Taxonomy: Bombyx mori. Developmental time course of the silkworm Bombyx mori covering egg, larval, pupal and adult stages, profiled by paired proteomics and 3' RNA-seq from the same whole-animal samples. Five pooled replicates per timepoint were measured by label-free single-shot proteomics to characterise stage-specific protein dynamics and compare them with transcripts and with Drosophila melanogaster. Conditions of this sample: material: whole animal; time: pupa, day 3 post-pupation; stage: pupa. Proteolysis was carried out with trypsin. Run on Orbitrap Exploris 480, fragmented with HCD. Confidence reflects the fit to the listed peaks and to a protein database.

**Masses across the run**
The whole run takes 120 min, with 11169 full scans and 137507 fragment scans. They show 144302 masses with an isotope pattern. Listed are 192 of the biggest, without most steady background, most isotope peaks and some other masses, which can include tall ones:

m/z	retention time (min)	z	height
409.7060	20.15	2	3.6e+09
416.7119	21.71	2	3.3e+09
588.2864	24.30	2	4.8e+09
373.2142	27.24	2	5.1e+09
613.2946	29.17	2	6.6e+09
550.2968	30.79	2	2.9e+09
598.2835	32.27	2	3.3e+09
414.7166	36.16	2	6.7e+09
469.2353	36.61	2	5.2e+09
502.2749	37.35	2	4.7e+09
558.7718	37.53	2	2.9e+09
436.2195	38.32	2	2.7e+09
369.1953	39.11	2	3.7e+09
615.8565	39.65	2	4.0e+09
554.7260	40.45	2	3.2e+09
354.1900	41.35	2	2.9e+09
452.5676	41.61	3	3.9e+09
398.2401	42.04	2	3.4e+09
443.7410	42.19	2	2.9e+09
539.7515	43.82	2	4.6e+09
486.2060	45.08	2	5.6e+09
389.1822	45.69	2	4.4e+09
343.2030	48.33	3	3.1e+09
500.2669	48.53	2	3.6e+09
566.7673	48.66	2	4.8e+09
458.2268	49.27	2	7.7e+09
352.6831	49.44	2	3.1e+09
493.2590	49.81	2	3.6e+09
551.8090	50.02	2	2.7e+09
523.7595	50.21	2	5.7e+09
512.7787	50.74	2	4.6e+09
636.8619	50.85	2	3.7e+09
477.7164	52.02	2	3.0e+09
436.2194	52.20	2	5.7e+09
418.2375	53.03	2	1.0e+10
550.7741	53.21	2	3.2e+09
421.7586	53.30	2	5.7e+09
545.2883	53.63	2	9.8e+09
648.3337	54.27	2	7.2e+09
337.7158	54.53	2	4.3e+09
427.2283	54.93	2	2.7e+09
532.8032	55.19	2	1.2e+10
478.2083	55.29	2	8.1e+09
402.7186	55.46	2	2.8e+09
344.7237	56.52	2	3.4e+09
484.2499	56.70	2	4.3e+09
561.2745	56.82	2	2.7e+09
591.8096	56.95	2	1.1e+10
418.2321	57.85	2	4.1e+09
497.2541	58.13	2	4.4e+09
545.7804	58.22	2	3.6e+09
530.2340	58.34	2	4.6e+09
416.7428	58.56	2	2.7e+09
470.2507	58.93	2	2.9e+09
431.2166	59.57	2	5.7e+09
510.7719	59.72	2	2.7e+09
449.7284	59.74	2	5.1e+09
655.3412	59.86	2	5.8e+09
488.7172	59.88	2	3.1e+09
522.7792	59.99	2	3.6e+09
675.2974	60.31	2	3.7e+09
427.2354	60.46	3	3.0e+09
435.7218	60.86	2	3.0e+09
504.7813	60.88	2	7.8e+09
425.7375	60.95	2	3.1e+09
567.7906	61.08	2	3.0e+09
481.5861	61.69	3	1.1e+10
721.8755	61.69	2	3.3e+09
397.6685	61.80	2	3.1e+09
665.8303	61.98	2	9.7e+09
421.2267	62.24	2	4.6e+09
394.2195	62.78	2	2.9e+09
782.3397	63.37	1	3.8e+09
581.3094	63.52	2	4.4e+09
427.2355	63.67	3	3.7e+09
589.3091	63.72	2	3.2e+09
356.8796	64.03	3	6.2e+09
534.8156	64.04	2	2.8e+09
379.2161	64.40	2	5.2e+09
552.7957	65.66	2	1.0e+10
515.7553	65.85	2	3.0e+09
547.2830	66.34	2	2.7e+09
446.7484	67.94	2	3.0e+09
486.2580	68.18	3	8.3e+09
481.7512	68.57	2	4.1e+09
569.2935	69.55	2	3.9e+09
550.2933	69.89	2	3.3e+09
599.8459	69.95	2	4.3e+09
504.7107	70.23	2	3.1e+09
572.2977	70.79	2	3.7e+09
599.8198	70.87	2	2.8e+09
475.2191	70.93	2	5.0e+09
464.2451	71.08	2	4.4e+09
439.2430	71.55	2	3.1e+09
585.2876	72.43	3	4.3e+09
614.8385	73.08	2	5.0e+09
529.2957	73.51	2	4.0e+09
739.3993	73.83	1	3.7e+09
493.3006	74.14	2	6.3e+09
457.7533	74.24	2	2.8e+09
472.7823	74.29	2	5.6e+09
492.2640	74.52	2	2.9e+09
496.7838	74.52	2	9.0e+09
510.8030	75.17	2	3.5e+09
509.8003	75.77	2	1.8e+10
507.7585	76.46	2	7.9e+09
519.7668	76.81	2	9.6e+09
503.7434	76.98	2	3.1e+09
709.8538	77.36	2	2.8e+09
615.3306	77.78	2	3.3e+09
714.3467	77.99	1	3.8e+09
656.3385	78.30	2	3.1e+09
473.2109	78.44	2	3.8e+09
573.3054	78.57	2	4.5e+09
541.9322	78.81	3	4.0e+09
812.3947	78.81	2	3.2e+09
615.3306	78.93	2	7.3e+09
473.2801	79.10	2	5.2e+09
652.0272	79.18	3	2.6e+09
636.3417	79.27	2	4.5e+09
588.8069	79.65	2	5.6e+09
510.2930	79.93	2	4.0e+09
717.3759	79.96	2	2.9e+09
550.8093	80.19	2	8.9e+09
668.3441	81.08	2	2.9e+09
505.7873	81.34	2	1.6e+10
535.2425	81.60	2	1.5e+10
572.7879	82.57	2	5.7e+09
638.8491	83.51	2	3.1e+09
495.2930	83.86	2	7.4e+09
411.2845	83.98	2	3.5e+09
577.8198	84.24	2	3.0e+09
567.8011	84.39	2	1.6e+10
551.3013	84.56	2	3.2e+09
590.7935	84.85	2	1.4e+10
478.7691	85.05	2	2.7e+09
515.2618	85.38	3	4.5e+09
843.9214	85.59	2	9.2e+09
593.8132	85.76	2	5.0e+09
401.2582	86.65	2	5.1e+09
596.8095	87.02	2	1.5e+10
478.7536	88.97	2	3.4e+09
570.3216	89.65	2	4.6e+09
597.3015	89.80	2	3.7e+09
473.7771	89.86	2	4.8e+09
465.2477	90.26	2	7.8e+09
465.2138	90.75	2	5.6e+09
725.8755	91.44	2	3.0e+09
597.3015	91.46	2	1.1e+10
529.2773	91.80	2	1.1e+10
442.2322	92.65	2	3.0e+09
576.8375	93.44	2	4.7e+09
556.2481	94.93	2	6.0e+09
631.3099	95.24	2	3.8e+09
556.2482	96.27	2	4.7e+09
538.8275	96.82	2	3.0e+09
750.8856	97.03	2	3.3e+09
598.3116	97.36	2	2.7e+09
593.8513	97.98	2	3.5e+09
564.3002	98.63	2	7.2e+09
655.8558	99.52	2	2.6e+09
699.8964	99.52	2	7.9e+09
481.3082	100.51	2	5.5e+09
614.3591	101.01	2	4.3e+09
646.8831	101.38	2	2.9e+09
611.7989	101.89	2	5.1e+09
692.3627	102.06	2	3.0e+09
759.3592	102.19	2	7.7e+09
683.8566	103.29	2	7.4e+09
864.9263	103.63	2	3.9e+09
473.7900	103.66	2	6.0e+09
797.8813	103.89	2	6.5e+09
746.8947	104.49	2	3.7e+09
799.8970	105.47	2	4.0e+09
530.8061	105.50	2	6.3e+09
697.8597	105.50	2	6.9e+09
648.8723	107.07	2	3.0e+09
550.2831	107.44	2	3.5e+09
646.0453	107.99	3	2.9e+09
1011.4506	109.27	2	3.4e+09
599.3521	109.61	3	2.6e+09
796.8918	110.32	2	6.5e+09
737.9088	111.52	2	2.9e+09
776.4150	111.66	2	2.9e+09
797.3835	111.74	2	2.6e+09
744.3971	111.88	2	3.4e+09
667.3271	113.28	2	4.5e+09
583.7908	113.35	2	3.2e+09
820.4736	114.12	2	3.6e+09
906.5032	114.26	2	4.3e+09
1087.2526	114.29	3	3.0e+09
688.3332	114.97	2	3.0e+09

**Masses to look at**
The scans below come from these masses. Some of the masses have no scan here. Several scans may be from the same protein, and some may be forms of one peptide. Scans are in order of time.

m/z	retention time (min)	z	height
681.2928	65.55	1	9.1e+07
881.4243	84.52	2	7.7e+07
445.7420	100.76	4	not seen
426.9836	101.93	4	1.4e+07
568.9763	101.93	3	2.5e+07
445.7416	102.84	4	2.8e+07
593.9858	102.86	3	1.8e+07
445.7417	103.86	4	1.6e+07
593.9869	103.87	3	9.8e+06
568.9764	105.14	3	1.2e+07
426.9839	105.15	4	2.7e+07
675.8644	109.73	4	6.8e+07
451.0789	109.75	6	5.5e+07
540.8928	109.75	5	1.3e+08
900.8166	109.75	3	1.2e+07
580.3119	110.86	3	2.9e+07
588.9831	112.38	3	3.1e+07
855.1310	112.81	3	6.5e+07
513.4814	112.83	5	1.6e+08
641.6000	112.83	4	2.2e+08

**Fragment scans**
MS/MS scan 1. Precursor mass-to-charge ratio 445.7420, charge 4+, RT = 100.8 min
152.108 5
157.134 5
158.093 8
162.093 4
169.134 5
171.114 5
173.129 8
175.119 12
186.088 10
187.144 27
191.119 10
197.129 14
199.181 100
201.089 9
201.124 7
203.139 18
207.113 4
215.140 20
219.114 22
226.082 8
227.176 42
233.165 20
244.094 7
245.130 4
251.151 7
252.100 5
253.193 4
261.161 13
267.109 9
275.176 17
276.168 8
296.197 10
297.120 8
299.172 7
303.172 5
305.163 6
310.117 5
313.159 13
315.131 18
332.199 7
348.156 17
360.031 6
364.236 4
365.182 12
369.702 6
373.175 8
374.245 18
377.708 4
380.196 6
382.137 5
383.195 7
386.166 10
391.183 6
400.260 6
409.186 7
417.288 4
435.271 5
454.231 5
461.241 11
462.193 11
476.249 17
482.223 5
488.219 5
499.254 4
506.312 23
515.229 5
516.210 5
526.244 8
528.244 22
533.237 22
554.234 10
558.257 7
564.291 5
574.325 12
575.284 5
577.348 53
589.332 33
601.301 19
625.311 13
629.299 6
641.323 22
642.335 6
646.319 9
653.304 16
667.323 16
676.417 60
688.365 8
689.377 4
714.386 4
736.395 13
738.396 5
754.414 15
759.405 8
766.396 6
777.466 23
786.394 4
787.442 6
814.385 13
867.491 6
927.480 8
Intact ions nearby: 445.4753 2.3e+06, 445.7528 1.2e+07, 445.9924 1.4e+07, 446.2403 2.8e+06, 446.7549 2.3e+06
Leading candidate: VDH(+57.02)PFLFLILHEDK
Estimated probability: 0.20
Not ruled out: (+57.02)-VDHPFLFLILHEDK (0.15)
What each peak is, assuming the first:
373.175 y3-H2O
377.708 y6²⁺
391.183 y3
409.186 b3
488.219 b4-H2O
528.244 y4
625.311 a5
641.323 y5
653.304 b5
736.395 y6-H2O
738.396 a6
754.414 y6
766.396 b6
867.491 y7

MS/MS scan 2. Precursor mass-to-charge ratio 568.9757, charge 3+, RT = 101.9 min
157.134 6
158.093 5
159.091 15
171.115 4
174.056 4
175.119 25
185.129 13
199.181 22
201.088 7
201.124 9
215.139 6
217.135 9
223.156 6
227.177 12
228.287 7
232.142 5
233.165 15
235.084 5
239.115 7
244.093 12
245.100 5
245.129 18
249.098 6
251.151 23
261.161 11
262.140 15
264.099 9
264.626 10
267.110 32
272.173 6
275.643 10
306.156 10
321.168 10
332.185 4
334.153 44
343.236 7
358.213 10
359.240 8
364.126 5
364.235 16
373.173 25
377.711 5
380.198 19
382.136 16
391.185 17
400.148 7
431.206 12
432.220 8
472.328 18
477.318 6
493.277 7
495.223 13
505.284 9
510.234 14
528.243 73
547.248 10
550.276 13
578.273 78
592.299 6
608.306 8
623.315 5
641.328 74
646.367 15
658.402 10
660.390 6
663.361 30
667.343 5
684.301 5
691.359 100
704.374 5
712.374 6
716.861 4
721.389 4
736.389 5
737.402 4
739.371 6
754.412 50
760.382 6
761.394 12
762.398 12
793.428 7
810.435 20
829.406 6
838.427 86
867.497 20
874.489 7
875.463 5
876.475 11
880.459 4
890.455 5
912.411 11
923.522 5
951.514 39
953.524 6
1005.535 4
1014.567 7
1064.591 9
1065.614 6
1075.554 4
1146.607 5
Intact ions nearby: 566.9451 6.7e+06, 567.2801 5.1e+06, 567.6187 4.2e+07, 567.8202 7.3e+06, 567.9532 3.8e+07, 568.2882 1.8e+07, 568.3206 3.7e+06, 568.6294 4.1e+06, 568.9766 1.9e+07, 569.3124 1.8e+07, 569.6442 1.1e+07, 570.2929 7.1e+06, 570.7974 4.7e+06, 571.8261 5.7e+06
Leading candidate: VD(-18.01)HPFLFLILHEDK
Estimated probability: 0.85
What each peak is:
199.181 internal-LI-CO
217.135 internal-PF-CO
223.156 internal-LH-CO
227.177 internal-LI
233.165 internal-FL-CO
235.084 internal-D(-18.01)H
239.115 internal-HE-CO
245.129 internal-PF
249.098 internal-HE-H2O
251.151 internal-LH
261.161 internal-FL
262.140 y2
264.626 y4²⁺
267.110 internal-HE
306.156 a3
321.168 y5²⁺
334.153 b3
358.213 internal-PFL
364.126 internal-HED-H2O
364.235 internal-ILH
373.173 y3-H2O
377.711 y6²⁺
380.198 internal-LHE
382.136 internal-HED
391.185 y3
431.206 b4
477.318 internal-LILH
493.277 internal-ILHE
495.223 internal-LHED
505.284 internal-PFLF
510.234 y4-H2O
528.243 y4
550.276 a5
578.273 b5
623.315 y5-H2O
641.328 y5
663.361 a6
691.359 b6
754.412 y6
810.435 a7
838.427 b7
867.497 y7
923.522 a8
951.514 b8
1014.567 y8
1064.591 b9

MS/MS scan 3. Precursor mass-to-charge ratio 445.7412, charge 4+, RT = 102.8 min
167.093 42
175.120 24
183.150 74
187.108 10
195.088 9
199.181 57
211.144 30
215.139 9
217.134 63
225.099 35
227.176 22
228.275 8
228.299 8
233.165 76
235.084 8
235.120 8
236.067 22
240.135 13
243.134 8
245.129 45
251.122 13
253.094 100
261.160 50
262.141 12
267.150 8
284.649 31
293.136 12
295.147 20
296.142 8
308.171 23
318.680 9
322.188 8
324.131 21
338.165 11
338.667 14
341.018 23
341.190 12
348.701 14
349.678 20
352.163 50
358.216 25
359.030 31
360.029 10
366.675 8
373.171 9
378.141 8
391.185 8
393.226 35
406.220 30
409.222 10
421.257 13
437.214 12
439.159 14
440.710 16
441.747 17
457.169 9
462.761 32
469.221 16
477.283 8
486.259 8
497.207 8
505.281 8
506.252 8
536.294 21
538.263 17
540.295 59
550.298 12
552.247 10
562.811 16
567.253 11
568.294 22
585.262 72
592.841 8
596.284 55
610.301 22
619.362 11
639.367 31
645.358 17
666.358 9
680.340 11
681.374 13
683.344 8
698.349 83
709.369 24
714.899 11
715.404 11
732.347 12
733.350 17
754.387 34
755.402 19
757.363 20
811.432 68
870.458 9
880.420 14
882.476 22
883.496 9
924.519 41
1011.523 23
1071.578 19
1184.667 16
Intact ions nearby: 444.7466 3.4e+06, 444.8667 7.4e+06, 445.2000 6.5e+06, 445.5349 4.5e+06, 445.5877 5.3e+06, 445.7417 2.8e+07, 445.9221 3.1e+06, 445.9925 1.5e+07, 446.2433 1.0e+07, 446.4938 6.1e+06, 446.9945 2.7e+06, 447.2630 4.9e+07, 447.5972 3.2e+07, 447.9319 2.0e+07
Leading candidate: VDHPFLFLILH(+57.02)EDK
Estimated probability: 0.90
What each peak is:
187.108 a2
262.141 y2
293.136 y4²⁺
349.678 y5²⁺
352.163 b3
358.216 internal-PFL
373.171 y3-H2O
391.185 y3
406.220 y6²⁺
421.257 internal-ILH(+57.02)
437.214 internal-LH(+57.02)E
439.159 internal-H(+57.02)ED
462.761 y7²⁺
505.281 internal-PFLF
536.294 y8²⁺
550.298 internal-ILH(+57.02)E
567.253 y4-H2O
568.294 a5
585.262 y4
592.841 y9²⁺
596.284 b5
680.340 y5-H2O
681.374 a6
698.349 y5
709.369 b6
714.899 y11²⁺
715.404 y11²⁺ 13C
811.432 y6
924.519 y7
1071.578 y8
1184.667 y9

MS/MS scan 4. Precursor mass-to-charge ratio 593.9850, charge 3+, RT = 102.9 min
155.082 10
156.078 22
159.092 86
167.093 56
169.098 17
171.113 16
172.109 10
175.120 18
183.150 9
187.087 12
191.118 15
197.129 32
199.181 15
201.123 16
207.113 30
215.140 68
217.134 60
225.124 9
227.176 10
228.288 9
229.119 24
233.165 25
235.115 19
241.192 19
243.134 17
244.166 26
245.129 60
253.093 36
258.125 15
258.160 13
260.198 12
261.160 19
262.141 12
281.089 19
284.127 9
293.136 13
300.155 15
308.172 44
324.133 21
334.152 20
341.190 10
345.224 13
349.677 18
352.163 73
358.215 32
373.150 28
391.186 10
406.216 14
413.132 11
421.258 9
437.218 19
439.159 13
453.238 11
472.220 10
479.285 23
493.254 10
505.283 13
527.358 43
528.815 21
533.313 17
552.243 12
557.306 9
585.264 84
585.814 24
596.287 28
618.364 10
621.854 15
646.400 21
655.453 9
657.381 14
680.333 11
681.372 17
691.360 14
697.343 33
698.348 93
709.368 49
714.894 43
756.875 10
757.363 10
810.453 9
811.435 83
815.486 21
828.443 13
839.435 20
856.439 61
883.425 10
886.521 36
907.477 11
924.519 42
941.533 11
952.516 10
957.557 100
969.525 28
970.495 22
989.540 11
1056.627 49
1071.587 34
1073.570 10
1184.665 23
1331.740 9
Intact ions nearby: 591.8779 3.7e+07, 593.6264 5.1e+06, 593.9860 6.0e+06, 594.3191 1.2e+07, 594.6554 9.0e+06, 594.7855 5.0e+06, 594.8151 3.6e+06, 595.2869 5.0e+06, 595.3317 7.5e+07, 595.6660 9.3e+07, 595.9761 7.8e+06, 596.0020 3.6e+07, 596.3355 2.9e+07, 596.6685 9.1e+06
The same neutral mass as scan 3, at another charge and at about the same time. Shared peaks include that scan's y5, y5²⁺, y6, y6²⁺, y7, y8, y9 and y11²⁺.
Leading candidate: VDHPFLFLILH(+57.02)EDK
Estimated probability: 0.85
What each peak is:
187.087 y3-H2O²⁺
262.141 y2
284.127 y4-H2O²⁺
293.136 y4²⁺
334.152 b3-H2O
349.677 y5²⁺
352.163 b3
358.215 internal-PFL
391.186 y3
406.216 y6²⁺
421.258 internal-ILH(+57.02)
437.218 internal-LH(+57.02)E
439.159 internal-H(+57.02)ED
505.283 internal-PFLF
552.243 internal-LH(+57.02)ED
585.264 y4
596.287 b5
618.364 internal-PFLFL
680.333 y5-H2O
681.372 a6
691.360 b6-H2O
698.348 y5
709.368 b6
714.894 y11²⁺
811.435 y6
828.443 a7
856.439 b7
924.519 y7
941.533 a8
969.525 b8
1071.587 y8
1184.665 y9
1331.740 y10

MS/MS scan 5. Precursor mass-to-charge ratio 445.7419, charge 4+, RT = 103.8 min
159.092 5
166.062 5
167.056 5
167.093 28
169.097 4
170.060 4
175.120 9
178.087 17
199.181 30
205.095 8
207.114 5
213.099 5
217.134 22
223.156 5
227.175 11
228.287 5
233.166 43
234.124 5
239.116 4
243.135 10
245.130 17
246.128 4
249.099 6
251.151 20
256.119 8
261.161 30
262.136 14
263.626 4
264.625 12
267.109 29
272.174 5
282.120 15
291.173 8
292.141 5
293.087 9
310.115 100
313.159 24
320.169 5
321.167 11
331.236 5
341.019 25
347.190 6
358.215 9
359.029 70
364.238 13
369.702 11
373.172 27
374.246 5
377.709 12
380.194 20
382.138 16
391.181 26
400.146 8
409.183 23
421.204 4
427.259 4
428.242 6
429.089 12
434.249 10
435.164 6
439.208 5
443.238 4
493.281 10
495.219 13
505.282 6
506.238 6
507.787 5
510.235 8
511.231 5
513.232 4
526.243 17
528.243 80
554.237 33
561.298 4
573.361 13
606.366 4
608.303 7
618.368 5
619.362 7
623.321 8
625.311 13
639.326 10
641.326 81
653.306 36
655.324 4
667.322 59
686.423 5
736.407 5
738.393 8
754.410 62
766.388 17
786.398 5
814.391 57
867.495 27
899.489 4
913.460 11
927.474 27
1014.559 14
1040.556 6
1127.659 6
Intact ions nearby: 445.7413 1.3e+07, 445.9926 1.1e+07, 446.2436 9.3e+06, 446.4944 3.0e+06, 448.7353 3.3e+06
Compared with scan 2, the neutral mass is about 75.03 Da heavier. Recurring here: that scan's y4, y4²⁺, y5, y5²⁺, y6, y6²⁺, y7 and y8. Shifted by that mass: that scan's b3 to 409.183, b4 to 506.238, b5 to 653.306, b6 to 766.388, b7 to 913.460.
Leading candidate: VDH(+57.02)PFLFLILHEDK
Estimated probability: 0.50
Not ruled out: (+57.02)-VDHPFLFLILHEDK (0.15); VD(+57.02)HPFLFLILHEDK (0.05)
What each peak is, assuming the first:
205.095 b3²⁺
262.136 y2
264.625 y4²⁺
321.167 y5²⁺
358.215 internal-PFL
364.238 internal-ILH
373.172 y3-H2O
374.246 internal-LFL
377.709 y6²⁺
380.194 internal-LHE
382.138 internal-HED
391.181 y3
409.183 b3
434.249 y7²⁺
439.208 internal-H(+57.02)PF
493.281 internal-ILHE
495.219 internal-LHED
505.282 internal-PFLF
506.238 b4
507.787 y8²⁺
510.235 y4-H2O
528.243 y4
554.237 internal-DH(+57.02)PF
618.368 internal-PFLFL
623.321 y5-H2O
625.311 a5
641.326 y5
653.306 b5
736.407 y6-H2O
738.393 a6
754.410 y6
766.388 b6
867.495 y7
913.460 b7
1014.559 y8
1127.659 y9

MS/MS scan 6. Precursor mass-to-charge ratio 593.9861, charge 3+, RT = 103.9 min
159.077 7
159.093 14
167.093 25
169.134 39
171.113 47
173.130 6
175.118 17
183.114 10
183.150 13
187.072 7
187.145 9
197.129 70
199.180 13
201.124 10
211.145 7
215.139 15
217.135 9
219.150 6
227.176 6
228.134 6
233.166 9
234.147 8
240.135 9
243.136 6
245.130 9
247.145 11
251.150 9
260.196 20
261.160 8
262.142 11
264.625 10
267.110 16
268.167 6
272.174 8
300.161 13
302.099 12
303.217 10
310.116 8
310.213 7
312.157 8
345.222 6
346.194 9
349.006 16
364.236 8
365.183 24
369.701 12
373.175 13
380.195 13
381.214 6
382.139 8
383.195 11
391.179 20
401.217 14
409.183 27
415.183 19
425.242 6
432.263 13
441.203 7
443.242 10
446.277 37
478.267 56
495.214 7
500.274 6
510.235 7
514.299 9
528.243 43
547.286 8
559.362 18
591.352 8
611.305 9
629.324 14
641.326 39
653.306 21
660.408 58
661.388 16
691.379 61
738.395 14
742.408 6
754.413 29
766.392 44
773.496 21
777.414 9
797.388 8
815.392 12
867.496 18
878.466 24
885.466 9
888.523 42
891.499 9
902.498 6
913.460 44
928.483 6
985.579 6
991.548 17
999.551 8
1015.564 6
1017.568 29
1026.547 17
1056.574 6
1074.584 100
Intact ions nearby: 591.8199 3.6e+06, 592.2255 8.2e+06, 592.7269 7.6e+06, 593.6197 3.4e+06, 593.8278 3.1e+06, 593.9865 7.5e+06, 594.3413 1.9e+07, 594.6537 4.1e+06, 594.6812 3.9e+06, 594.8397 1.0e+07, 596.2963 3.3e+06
Leading candidate: VDH(+57.02)PFLFLILHEDK
Estimated probability: 0.50
Not ruled out: (+57.02)-VDHPFLFLILHEDK (0.15); VD(+57.02)HPFLFLILHEDK (0.05)
What each peak is, assuming the first:
262.142 y2
264.625 y4²⁺
364.236 internal-ILH
373.175 y3-H2O
380.195 internal-LHE
382.139 internal-HED
409.183 b3
425.242 y7-H2O²⁺
510.235 y4-H2O
528.243 y4
641.326 y5
653.306 b5
738.395 a6
754.413 y6
766.392 b6
867.496 y7
885.466 a7
913.460 b7
1026.547 b8

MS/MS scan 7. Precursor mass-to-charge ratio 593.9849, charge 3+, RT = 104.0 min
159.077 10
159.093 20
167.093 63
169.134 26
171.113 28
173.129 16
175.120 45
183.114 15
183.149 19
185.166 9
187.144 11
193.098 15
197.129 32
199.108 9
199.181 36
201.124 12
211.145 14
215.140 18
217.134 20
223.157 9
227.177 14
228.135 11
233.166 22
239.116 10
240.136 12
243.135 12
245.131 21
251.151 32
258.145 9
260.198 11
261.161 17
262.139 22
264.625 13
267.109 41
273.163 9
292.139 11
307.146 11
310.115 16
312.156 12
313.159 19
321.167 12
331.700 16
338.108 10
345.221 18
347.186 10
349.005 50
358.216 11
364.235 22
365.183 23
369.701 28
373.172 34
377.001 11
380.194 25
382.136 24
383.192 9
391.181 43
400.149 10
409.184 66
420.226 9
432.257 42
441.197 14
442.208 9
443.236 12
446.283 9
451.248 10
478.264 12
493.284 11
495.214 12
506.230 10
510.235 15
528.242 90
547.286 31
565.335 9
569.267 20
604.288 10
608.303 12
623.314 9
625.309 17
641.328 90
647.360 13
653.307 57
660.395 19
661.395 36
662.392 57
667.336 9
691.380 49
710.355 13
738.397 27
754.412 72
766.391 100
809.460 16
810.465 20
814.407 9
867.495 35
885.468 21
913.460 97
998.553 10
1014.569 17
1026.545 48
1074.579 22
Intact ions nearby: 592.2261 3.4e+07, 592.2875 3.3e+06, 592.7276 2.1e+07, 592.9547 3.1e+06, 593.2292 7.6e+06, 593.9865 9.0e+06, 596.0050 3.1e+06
Compared with scan 2, the neutral mass is about 75.03 Da heavier. The peaks in common include scan 2's y3, y4, y4²⁺, y5, y5²⁺, y6, y7 and y8. Moved by the same mass: scan 2's b3 to 409.184, b5 to 653.307, b6 to 766.391, b7 to 913.460, b8 to 1026.545.
Leading candidate: VDH(+57.02)PFLFLILHEDK
Estimated probability: 0.50
Not ruled out: (+57.02)-VDHPFLFLILHEDK (0.15); VD(+57.02)HPFLFLILHEDK (0.05)
What each peak is, assuming the first:
262.139 y2
264.625 y4²⁺
321.167 y5²⁺
358.216 internal-PFL
364.235 internal-ILH
373.172 y3-H2O
380.194 internal-LHE
382.136 internal-HED
391.181 y3
409.184 b3
510.235 y4-H2O
528.242 y4
623.314 y5-H2O
625.309 a5
641.328 y5
653.307 b5
738.397 a6
754.412 y6
766.391 b6
867.495 y7
885.468 a7
913.460 b7
998.553 a8
1014.569 y8
1026.545 b8

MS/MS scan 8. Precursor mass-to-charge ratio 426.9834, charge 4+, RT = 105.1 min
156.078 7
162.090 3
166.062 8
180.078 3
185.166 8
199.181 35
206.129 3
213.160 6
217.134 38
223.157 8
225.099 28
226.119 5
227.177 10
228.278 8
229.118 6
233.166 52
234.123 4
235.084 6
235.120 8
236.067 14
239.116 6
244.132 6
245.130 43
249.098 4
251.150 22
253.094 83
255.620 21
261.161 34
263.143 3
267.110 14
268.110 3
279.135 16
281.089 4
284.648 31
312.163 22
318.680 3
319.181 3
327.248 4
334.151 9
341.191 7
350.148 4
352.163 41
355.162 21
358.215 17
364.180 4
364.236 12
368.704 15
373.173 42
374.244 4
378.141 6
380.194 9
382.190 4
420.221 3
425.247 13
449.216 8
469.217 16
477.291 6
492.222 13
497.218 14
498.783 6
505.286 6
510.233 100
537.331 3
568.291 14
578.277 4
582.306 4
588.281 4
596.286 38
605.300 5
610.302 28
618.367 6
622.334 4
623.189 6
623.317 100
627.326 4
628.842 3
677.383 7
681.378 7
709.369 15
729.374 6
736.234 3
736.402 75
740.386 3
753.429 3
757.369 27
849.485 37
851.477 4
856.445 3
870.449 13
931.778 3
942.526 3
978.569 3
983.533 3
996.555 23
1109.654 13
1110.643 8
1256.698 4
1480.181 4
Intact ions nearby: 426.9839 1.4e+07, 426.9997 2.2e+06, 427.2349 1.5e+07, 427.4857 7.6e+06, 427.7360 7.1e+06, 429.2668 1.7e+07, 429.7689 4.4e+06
Compared with scan 4, this peptide measures about 75.03 Da lighter. Recurring here: that scan's b3, b5, b6 and b7. Moved by the same mass, divided by the ion's charge: that scan's y4 to 510.233, y4²⁺ to 255.620, y5 to 623.317, y5²⁺ to 312.163, y6 to 736.402.
Leading candidate: VDHPFLFLILHED(-18.01)K
Estimated probability: 0.90
What each peak is:
199.181 internal-LI-CO
217.134 internal-PF-CO
223.157 internal-LH-CO
225.099 internal-DH-CO
226.119 y2-H2O
227.177 internal-LI
233.166 internal-FL-CO
235.120 internal-HP
239.116 internal-HE-CO
244.132 y2
245.130 internal-PF
249.098 internal-HE-H2O
251.150 internal-LH
253.094 internal-DH
255.620 y4²⁺
261.161 internal-FL
267.110 internal-HE
312.163 y5²⁺
334.151 b3-H2O
350.148 internal-DHP
352.163 b3
355.162 y3-H2O
358.215 internal-PFL
364.236 internal-ILH
368.704 y6²⁺
373.173 y3
374.244 internal-LFL
380.194 internal-LHE
382.190 internal-HPF
425.247 y7²⁺
449.216 b4
492.222 y4-H2O
497.218 internal-DHPF
498.783 y8²⁺
505.286 internal-PFLF
510.233 y4
568.291 a5
578.277 b5-H2O
596.286 b5
605.300 y5-H2O
618.367 internal-PFLFL
623.317 y5
677.383 y11²⁺
681.378 a6
709.369 b6
736.402 y6
849.485 y7
856.445 b7
996.555 y8
1256.698 y10

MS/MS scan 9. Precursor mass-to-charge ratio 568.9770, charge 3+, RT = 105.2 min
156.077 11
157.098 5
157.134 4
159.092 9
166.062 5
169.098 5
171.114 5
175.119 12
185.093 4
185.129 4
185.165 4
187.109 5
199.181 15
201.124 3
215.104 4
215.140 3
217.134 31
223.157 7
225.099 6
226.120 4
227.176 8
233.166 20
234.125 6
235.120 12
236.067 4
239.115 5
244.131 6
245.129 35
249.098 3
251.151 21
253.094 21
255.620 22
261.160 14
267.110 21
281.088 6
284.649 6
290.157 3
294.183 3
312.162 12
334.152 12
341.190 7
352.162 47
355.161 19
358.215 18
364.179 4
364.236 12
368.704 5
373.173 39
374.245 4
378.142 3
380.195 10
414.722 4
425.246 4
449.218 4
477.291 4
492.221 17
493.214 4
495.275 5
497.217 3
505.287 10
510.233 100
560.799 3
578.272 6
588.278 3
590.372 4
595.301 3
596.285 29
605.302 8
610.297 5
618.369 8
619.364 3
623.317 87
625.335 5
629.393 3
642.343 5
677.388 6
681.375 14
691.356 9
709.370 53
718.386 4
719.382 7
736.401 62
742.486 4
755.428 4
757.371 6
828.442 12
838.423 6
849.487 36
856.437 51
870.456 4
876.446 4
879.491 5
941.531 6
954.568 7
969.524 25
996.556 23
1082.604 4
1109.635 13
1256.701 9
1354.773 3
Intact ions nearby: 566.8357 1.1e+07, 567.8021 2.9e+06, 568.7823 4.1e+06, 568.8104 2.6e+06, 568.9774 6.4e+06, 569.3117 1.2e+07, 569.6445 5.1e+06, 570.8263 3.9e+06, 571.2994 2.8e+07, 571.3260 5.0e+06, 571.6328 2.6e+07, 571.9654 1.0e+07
Same neutral mass as scan 8, at another charge and at about the same time. Recurring here: scan 8's y5²⁺, y6, y6²⁺, y7, y7²⁺, y8, y10 and y11²⁺.
Leading candidate: VDHPFLFLILHED(-18.01)K
Estimated probability: 0.85
What each peak is:
187.109 a2
199.181 internal-LI-CO
215.104 b2
217.134 internal-PF-CO
223.157 internal-LH-CO
225.099 internal-DH-CO
226.120 y2-H2O
227.176 internal-LI
233.166 internal-FL-CO
235.120 internal-HP
239.115 internal-HE-CO
244.131 y2
245.129 internal-PF
249.098 internal-HE-H2O
251.151 internal-LH
253.094 internal-DH
255.620 y4²⁺
261.160 internal-FL
267.110 internal-HE
312.162 y5²⁺
334.152 b3-H2O
352.162 b3
355.161 y3-H2O
358.215 internal-PFL
364.236 internal-ILH
368.704 y6²⁺
373.173 y3
374.245 internal-LFL
380.195 internal-LHE
425.246 y7²⁺
449.218 b4
492.221 y4-H2O
495.275 internal-HPFL
497.217 internal-DHPF
510.233 y4
578.272 b5-H2O
596.285 b5
605.302 y5-H2O
618.369 internal-PFLFL
623.317 y5
677.388 y11²⁺
681.375 a6
691.356 b6-H2O
709.370 b6
718.386 y6-H2O
719.382 y6-NH3
736.401 y6
828.442 a7
838.423 b7-H2O
849.487 y7
856.437 b7
941.531 a8
969.524 b8
996.556 y8
1082.604 b9
1109.635 y9
1256.701 y10

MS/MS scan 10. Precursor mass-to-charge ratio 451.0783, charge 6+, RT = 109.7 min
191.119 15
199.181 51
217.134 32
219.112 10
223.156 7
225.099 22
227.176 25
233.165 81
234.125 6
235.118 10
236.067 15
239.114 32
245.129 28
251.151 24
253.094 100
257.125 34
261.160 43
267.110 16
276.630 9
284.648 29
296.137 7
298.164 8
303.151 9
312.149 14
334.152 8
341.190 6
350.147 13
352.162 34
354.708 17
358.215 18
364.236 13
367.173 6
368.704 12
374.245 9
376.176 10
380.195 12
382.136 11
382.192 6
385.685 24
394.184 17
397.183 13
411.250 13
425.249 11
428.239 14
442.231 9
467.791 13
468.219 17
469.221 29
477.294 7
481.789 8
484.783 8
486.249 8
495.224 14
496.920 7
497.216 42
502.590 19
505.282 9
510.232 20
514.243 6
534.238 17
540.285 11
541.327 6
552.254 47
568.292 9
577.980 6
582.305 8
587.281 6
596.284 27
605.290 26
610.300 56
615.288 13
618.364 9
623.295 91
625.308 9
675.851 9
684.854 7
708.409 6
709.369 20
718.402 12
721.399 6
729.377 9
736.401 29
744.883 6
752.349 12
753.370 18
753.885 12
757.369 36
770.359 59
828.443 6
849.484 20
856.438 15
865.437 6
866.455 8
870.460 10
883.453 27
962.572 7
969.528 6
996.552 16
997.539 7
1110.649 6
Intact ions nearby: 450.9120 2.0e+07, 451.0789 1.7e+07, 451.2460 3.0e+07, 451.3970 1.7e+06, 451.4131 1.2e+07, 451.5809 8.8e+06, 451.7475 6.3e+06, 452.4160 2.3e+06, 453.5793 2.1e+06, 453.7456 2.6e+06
Leading candidate: VDHPFLFLILHEDKILFAGTHTH at M+1
Estimated probability: 0.99
What each peak is:
239.114 y2-H2O
257.125 y2
276.630 y5²⁺
296.137 internal-GTH
312.149 y6²⁺
334.152 b3-H2O
350.147 internal-DHP
352.162 b3
358.215 internal-PFL
364.236 internal-ILH
367.173 internal-AGTH
374.245 internal-LFL
376.176 y3-H2O
380.195 internal-LHE
382.136 internal-HED
385.685 y7²⁺
394.184 y3
397.183 internal-GTHT
442.231 y8²⁺
495.224 internal-LHED
497.216 internal-DHPF
502.590 y13³⁺
505.282 internal-PFLF
510.232 internal-HEDK
534.238 y5-H2O
540.285 y14³⁺
552.254 y5
568.292 a5
577.980 y15³⁺
596.284 b5
618.364 internal-PFLFL
623.295 y6
675.851 y12-H2O²⁺
684.854 y12²⁺
709.369 b6
752.349 y7-H2O
753.370 y13²⁺
770.359 y7
828.443 a7
856.438 b7
865.437 y8-H2O
866.455 y15²⁺
883.453 y8
969.528 b8
996.552 y17²⁺

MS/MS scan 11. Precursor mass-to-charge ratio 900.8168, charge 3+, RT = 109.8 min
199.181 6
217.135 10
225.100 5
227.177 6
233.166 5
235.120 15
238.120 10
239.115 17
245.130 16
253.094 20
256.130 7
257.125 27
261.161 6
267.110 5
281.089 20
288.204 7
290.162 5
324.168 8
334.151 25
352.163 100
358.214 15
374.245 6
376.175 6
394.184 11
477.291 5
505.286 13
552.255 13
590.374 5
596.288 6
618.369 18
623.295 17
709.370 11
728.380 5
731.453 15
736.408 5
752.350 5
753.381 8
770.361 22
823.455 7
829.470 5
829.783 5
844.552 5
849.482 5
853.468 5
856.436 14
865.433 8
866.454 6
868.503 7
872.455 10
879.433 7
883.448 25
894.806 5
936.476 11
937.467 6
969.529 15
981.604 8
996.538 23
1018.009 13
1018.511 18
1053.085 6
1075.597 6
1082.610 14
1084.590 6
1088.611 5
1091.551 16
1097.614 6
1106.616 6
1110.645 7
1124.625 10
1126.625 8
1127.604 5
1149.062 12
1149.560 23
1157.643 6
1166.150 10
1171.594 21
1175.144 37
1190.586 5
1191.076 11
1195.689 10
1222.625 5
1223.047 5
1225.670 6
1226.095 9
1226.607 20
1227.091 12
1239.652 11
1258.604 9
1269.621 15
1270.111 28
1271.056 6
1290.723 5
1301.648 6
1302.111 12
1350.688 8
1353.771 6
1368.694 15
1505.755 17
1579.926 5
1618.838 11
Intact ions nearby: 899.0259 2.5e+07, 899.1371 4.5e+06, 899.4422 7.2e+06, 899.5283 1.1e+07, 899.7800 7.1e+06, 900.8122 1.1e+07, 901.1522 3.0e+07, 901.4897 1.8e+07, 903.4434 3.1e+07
Compared with scan 3, the neutral mass is about 920.49 Da heavier. Shared peaks include scan 3's b3, b5 and b6. Shifted by that mass, divided by the ion's charge: scan 3's y4 to 1505.755 (y13 here), y4²⁺ to 753.381 (y13²⁺ here), y5 to 1618.838 (y14 here), y9²⁺ to 1053.085 (y18²⁺ here), y11²⁺ to 1175.144 (y20²⁺ here).
Leading candidate: VDHPFLFLILHEDKILFAGTHTH
Estimated probability: 0.99
What each peak is:
199.181 internal-LI-CO
217.135 internal-PF-CO
225.100 internal-DH-CO
227.177 internal-LI
233.166 internal-FL-CO
235.120 internal-HP
239.115 y2-H2O
245.130 internal-PF
253.094 internal-DH
257.125 y2
261.161 internal-FL
267.110 internal-HE
324.168 a3
334.151 b3-H2O
352.163 b3
358.214 internal-PFL
374.245 internal-LFL
376.175 y3-H2O
394.184 y3
505.286 internal-PFLF
552.255 y5
596.288 b5
618.369 internal-PFLFL
623.295 y6
709.370 b6
731.453 internal-PFLFLI
752.350 y7-H2O
753.381 y13²⁺
770.361 y7
856.436 b7
865.433 y8-H2O
883.448 y8
894.806 precursor-H2O³⁺
969.529 b8
996.538 y9
1053.085 y18²⁺
1082.610 b9
1106.616 y10-H2O
1124.625 y10
1126.625 y19²⁺
1166.150 y20-H2O²⁺
1175.144 y20²⁺
1195.689 b10
1222.625 y11-NH3
1239.652 y11
1350.688 y12-H2O
1368.694 y12
1505.755 y13
1618.838 y14

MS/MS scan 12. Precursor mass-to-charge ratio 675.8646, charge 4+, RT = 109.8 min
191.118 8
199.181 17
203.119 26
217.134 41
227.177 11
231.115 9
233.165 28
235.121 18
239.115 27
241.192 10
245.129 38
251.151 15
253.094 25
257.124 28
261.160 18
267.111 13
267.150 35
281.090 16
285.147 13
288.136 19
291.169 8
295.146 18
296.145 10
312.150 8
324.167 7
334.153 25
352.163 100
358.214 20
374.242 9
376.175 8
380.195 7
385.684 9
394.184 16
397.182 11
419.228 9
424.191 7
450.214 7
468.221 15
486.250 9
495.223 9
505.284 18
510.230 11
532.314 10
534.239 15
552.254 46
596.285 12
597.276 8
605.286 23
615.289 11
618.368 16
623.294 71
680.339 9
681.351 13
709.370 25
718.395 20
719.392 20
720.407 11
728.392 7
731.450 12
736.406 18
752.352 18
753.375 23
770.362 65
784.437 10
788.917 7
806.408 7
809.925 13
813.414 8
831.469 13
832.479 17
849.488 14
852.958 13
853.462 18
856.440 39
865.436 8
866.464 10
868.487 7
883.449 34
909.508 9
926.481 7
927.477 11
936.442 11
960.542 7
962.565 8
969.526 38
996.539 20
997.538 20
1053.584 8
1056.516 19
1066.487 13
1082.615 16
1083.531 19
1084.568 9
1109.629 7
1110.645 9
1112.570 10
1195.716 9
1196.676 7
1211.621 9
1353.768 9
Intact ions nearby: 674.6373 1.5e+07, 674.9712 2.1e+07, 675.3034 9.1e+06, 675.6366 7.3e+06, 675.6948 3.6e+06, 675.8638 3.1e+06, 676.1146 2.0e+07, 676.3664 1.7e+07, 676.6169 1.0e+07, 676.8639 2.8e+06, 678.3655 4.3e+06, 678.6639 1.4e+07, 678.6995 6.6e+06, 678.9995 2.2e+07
Same neutral mass as scan 11, in a different charge state and at about the same time. Shared peaks include scan 11's y2, y3, y5, y6, y7, y8, y9 and y13²⁺.
Leading candidate: VDHPFLFLILHEDKILFAGTHTH
Estimated probability: 0.99
What each peak is:
199.181 internal-LI-CO
217.134 internal-PF-CO
227.177 internal-LI
233.165 internal-FL-CO
235.121 internal-HP
239.115 y2-H2O
245.129 internal-PF
251.151 internal-LH
253.094 internal-DH
257.124 y2
261.160 internal-FL
267.111 internal-HE
312.150 y6²⁺
324.167 a3
334.153 b3-H2O
352.163 b3
358.214 internal-PFL
376.175 y3-H2O
380.195 internal-LHE
385.684 y7²⁺
394.184 y3
397.182 internal-GTHT
495.223 internal-LHED
505.284 internal-PFLF
510.230 internal-HEDK
534.239 y5-H2O
552.254 y5
596.285 b5
605.286 y6-H2O
618.368 internal-PFLFL
623.294 y6
709.370 b6
731.450 internal-PFLFLI
752.352 y7-H2O
753.375 y13²⁺
770.362 y7
788.917 b13²⁺
809.925 y14²⁺
852.958 b14²⁺
853.462 b14²⁺ 13C
856.440 b7
865.436 y8-H2O
866.464 y15²⁺
883.449 y8
909.508 b15²⁺
969.526 b8
996.539 y9
997.538 y9 13C
1082.615 b9
Likely co-fragmented peptide: MNC(+57.02)MEYAYQLWLQGSK/3 at m/z 674.64, with y3 291.169, y4 419.228, y5 532.314, y6 718.395

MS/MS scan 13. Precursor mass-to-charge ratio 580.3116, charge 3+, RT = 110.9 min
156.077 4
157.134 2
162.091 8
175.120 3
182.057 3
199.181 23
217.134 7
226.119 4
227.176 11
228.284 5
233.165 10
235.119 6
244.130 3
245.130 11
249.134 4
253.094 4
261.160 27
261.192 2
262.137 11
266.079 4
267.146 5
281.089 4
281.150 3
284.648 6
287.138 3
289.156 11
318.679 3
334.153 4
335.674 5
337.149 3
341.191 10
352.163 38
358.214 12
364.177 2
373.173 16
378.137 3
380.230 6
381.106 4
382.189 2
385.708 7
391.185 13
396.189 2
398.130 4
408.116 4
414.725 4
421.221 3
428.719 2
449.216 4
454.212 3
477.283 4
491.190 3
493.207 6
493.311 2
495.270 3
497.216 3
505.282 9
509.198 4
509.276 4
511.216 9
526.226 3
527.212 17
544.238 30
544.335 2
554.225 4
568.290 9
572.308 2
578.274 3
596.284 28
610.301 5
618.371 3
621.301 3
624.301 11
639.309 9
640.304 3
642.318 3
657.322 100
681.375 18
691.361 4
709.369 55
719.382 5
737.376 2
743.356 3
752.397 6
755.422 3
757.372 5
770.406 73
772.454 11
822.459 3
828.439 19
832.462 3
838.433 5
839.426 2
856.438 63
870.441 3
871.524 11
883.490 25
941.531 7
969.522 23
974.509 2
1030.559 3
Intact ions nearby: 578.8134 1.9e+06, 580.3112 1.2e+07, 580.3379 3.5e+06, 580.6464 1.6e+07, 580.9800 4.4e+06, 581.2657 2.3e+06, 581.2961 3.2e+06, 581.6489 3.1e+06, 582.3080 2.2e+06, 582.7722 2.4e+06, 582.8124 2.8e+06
Relative to scan 4, the neutral mass is about 41.02 Da lighter. The peaks in common include scan 4's b3, b5, b6, b7, b8, y2 and y3. Moved by the same mass, divided by the ion's charge: scan 4's y4 to 544.238, y5 to 657.322, y6 to 770.406, y6²⁺ to 385.708, y7 to 883.490.
Leading candidate: VDHPFLFLILH(+15.99)EDK
Estimated probability: 0.90
What each peak is:
199.181 internal-LI-CO
217.134 internal-PF-CO
227.176 internal-LI
233.165 internal-FL-CO
235.119 internal-HP
244.130 y2-H2O
245.130 internal-PF
253.094 internal-DH
261.160 internal-FL
262.137 y2
267.146 internal-LH(+15.99)
334.153 b3-H2O
352.163 b3
358.214 internal-PFL
373.173 y3-H2O
380.230 internal-ILH(+15.99)
382.189 internal-HPF
385.708 y6²⁺
391.185 y3
396.189 internal-LH(+15.99)E
398.130 internal-H(+15.99)ED
421.221 a4
428.719 b7²⁺
449.216 b4
493.311 internal-LILH(+15.99)
495.270 internal-HPFL
497.216 internal-DHPF
505.282 internal-PFLF
509.276 internal-ILH(+15.99)E
511.216 internal-LH(+15.99)ED
526.226 y4-H2O
527.212 y4-NH3
544.238 y4
568.290 a5
578.274 b5-H2O
596.284 b5
618.371 internal-PFLFL
639.309 y5-H2O
657.322 y5
681.375 a6
691.361 b6-H2O
709.369 b6
752.397 y6-H2O
770.406 y6
828.439 a7
838.433 b7-H2O
856.438 b7
883.490 y7
941.531 a8
969.522 b8
1030.559 y8

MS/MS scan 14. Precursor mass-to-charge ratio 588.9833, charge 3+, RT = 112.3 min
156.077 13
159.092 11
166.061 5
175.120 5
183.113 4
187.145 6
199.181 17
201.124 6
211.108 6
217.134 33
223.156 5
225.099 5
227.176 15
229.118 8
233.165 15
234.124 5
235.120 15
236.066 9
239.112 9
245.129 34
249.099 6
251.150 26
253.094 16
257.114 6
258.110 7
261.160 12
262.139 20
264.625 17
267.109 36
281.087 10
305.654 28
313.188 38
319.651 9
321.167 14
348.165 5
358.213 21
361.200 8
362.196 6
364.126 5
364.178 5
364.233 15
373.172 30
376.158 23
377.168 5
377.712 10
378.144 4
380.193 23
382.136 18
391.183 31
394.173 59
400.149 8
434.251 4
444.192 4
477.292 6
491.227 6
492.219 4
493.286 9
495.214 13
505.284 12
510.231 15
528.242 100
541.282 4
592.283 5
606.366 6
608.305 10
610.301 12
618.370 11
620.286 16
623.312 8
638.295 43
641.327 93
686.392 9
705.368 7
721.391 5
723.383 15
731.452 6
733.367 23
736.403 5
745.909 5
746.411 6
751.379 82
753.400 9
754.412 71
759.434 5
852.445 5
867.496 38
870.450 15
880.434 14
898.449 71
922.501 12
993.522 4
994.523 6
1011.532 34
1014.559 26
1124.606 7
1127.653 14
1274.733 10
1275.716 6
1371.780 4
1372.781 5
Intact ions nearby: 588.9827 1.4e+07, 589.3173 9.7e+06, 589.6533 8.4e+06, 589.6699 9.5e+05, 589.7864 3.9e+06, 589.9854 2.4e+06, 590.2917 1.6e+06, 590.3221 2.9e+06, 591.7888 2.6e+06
Compared with scan 2, the neutral mass is about 60.02 Da heavier. Shared peaks include scan 2's y4, y4²⁺, y5, y5²⁺, y6, y6²⁺, y7 and y8. Shifted by that mass: that scan's b3 to 394.173, b4 to 491.227, b5 to 638.295, b6 to 751.379, b7 to 898.449.
Leading candidate: (+42.01)-VDHPFLFLILHEDK
Estimated probability: 0.85
What each peak is:
199.181 internal-LI-CO
217.134 internal-PF-CO
223.156 internal-LH-CO
225.099 internal-DH-CO
227.176 internal-LI
229.118 a2
233.165 internal-FL-CO
235.120 internal-HP
245.129 internal-PF
249.099 internal-HE-H2O
251.150 internal-LH
253.094 internal-DH
257.114 b2
261.160 internal-FL
262.139 y2
264.625 y4²⁺
267.109 internal-HE
319.651 b5²⁺
321.167 y5²⁺
358.213 internal-PFL
364.126 internal-HED-H2O
364.233 internal-ILH
373.172 y3-H2O
376.158 b3-H2O
377.712 y6²⁺
380.193 internal-LHE
382.136 internal-HED
391.183 y3
394.173 b3
434.251 y7²⁺
491.227 b4
505.284 internal-PFLF
510.231 y4-H2O
528.242 y4
610.301 a5
618.370 internal-PFLFL
620.286 b5-H2O
623.312 y5-H2O
638.295 b5
641.327 y5
686.392 y11²⁺
723.383 a6
731.452 internal-PFLFLI
733.367 b6-H2O
736.403 y6-H2O
745.909 y12-H2O²⁺
746.411 y12-NH3²⁺
751.379 b6
754.412 y6
867.496 y7
870.450 a7
880.434 b7-H2O
898.449 b7
993.522 b8-H2O
1011.532 b8
1014.559 y8
1127.653 y9
1371.780 y11
1372.781 y11 13C

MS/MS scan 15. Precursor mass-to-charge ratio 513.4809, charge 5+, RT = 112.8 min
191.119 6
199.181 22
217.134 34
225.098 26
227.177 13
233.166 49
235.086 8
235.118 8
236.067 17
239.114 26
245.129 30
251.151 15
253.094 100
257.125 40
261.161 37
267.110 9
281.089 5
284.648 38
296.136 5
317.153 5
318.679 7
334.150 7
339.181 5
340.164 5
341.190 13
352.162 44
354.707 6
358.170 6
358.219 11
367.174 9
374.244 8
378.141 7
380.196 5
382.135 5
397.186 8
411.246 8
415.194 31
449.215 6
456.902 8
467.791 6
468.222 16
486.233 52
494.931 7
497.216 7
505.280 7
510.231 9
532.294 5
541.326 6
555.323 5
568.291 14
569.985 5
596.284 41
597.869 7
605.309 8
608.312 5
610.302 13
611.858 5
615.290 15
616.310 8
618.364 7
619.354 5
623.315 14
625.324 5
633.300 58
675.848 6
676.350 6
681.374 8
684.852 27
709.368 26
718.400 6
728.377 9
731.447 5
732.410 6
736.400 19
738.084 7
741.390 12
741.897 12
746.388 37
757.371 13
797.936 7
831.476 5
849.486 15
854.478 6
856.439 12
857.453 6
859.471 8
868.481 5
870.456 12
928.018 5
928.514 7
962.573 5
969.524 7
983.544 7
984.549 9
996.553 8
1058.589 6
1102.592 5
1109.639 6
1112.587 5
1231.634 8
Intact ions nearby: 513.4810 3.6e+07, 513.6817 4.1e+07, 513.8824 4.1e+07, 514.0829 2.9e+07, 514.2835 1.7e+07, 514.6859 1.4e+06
Relative to scan 11, this peptide measures about 137.06 Da lighter. Shared peaks include that scan's b3, b5, b6, b7 and b8. Shifted by that mass: that scan's y3 to 257.125 (y2 here), y5 to 415.194 (y4 here), y6 to 486.233 (y5 here), y7 to 633.300 (y6 here), y8 to 746.388 (y7 here).
Leading candidate: VDHPFLFLILHEDKILFAGTHT
Estimated probability: 0.99
What each peak is:
199.181 internal-LI-CO
217.134 internal-PF-CO
225.098 internal-DH-CO
227.177 internal-LI
233.166 internal-FL-CO
235.118 internal-HP
239.114 y2-H2O
245.129 internal-PF
251.151 internal-LH
253.094 internal-DH
257.125 y2
261.161 internal-FL
267.110 internal-HE
296.136 internal-GTH
317.153 y6²⁺
334.150 b3-H2O
340.164 y3-H2O
352.162 b3
358.170 y3
367.174 internal-AGTH
374.244 internal-LFL
380.196 internal-LHE
382.135 internal-HED
397.186 y4-H2O
415.194 y4
449.215 b4
456.902 y12³⁺
468.222 y5-H2O
486.233 y5
497.216 internal-DHPF
505.280 internal-PFLF
510.231 internal-HEDK
532.294 y14³⁺
568.291 a5
569.985 y15³⁺
596.284 b5
615.290 y6-H2O
618.364 internal-PFLFL
633.300 y6
675.848 y12-H2O²⁺
676.350 y12-H2O²⁺ 13C
681.374 a6
684.852 y12²⁺
709.368 b6
728.377 y7-H2O
731.447 internal-PFLFLI
738.084 y19³⁺
741.390 y13²⁺
741.897 y13²⁺ 13C
746.388 y7
797.936 y14²⁺
854.478 y15²⁺
856.439 b7
859.471 y8
928.018 y16²⁺
928.514 y16²⁺ 13C
969.524 b8
984.549 y17²⁺
1102.592 y10
1231.634 y11

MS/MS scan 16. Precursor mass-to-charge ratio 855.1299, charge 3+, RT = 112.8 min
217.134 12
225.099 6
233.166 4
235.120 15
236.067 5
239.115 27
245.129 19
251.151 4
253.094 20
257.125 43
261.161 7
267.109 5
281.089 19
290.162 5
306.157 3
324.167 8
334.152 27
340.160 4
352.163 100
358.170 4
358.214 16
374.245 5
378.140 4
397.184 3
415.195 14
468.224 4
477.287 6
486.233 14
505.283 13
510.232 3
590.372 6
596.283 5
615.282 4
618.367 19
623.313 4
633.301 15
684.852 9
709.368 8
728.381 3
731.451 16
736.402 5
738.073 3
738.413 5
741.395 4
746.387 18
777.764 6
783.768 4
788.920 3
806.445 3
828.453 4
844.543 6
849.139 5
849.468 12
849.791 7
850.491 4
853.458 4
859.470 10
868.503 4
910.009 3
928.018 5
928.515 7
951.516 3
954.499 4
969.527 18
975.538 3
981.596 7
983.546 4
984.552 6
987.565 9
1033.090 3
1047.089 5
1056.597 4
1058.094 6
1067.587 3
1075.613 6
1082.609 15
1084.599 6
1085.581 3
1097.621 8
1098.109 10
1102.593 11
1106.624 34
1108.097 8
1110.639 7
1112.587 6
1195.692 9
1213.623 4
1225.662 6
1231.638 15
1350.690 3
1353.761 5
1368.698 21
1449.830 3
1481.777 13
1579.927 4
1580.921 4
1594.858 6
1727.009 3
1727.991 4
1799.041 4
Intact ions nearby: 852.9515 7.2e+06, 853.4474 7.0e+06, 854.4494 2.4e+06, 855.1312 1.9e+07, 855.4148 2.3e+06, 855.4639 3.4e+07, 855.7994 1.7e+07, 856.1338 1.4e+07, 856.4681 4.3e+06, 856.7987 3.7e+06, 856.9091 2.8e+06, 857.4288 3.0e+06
The same neutral mass as scan 15, at another charge and at about the same time. Shared peaks include scan 15's y7, y8, y10, y11, y12²⁺, y13²⁺, y16²⁺ and y17²⁺.
Leading candidate: VDHPFLFLILHEDKILFAGTHT
Estimated probability: 0.99
What each peak is:
217.134 internal-PF-CO
225.099 internal-DH-CO
233.166 internal-FL-CO
235.120 internal-HP
239.115 y2-H2O
245.129 internal-PF
251.151 internal-LH
253.094 internal-DH
257.125 y2
261.161 internal-FL
267.109 internal-HE
324.167 a3
334.152 b3-H2O
340.160 y3-H2O
352.163 b3
358.170 y3
358.214 internal-PFL
374.245 internal-LFL
397.184 y4-H2O
415.195 y4
468.224 y5-H2O
486.233 y5
505.283 internal-PFLF
510.232 internal-HEDK
596.283 b5
618.367 internal-PFLFL
633.301 y6
684.852 y12²⁺
709.368 b6
728.381 y7-H2O
731.451 internal-PFLFLI
741.395 y13²⁺
746.387 y7
783.768 y20³⁺
788.920 b13²⁺
859.470 y8
928.018 y16²⁺
928.515 y16²⁺ 13C
951.516 b8-H2O
969.527 b8
984.552 y17²⁺
987.565 y9
1058.094 y18²⁺
1082.609 b9
1097.621 y19-H2O²⁺
1098.109 y19-NH3²⁺
1102.593 y10
1106.624 y19²⁺
1195.692 b10
1213.623 y11-H2O
1231.638 y11
1350.690 y12-H2O
1368.698 y12
1481.777 y13
1594.858 y14

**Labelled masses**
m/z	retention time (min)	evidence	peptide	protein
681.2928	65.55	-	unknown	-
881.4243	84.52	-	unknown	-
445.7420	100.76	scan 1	VDH(+57.02)PFLFLILHEDK (only a guess)	Chymotrypsin inhibitor CI-8A (Q967V9), if the peptide is right
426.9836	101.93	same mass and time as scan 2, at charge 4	VD(-18.01)HPFLFLILHEDK	Chymotrypsin inhibitor CI-8A (Q967V9)
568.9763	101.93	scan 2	VD(-18.01)HPFLFLILHEDK	Chymotrypsin inhibitor CI-8A (Q967V9)
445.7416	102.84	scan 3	VDHPFLFLILH(+57.02)EDK	Chymotrypsin inhibitor CI-8A (Q967V9)
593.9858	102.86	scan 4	VDHPFLFLILH(+57.02)EDK	Chymotrypsin inhibitor CI-8A (Q967V9)
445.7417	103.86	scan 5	VDH(+57.02)PFLFLILHEDK (uncertain)	Chymotrypsin inhibitor CI-8A (Q967V9), if the peptide is right
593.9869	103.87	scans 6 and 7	VDH(+57.02)PFLFLILHEDK (uncertain)	Chymotrypsin inhibitor CI-8A (Q967V9), if the peptide is right
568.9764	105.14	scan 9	VDHPFLFLILHED(-18.01)K	Chymotrypsin inhibitor CI-8A (Q967V9)
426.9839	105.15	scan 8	VDHPFLFLILHED(-18.01)K	Chymotrypsin inhibitor CI-8A (Q967V9)
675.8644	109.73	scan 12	VDHPFLFLILHEDKILFAGTHTH	Chymotrypsin inhibitor CI-8A (Q967V9)
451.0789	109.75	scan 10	VDHPFLFLILHEDKILFAGTHTH at M+1	Chymotrypsin inhibitor CI-8A (Q967V9)
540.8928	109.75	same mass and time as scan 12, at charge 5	VDHPFLFLILHEDKILFAGTHTH	Chymotrypsin inhibitor CI-8A (Q967V9)
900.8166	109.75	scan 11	VDHPFLFLILHEDKILFAGTHTH	Chymotrypsin inhibitor CI-8A (Q967V9)
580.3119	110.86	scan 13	VDHPFLFLILH(+15.99)EDK	Chymotrypsin inhibitor CI-8A (Q967V9)
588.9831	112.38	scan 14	(+42.01)-VDHPFLFLILHEDK	Chymotrypsin inhibitor CI-8A (Q967V9)
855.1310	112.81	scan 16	VDHPFLFLILHEDKILFAGTHT	Chymotrypsin inhibitor CI-8A (Q967V9)
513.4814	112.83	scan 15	VDHPFLFLILHEDKILFAGTHT	Chymotrypsin inhibitor CI-8A (Q967V9)
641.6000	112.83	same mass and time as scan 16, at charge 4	VDHPFLFLILHEDKILFAGTHT	Chymotrypsin inhibitor CI-8A (Q967V9)

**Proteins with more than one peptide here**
- Scans 2, 3, 4, 8, 9, 10, 11, 12, 13, 14, 15 and 16: 3 peptides of Chymotrypsin inhibitor CI-8A (Q967V9). These scans cover residues 373-395 of its 395 residues. Scans 1, 5, 6 and 7 may belong here too.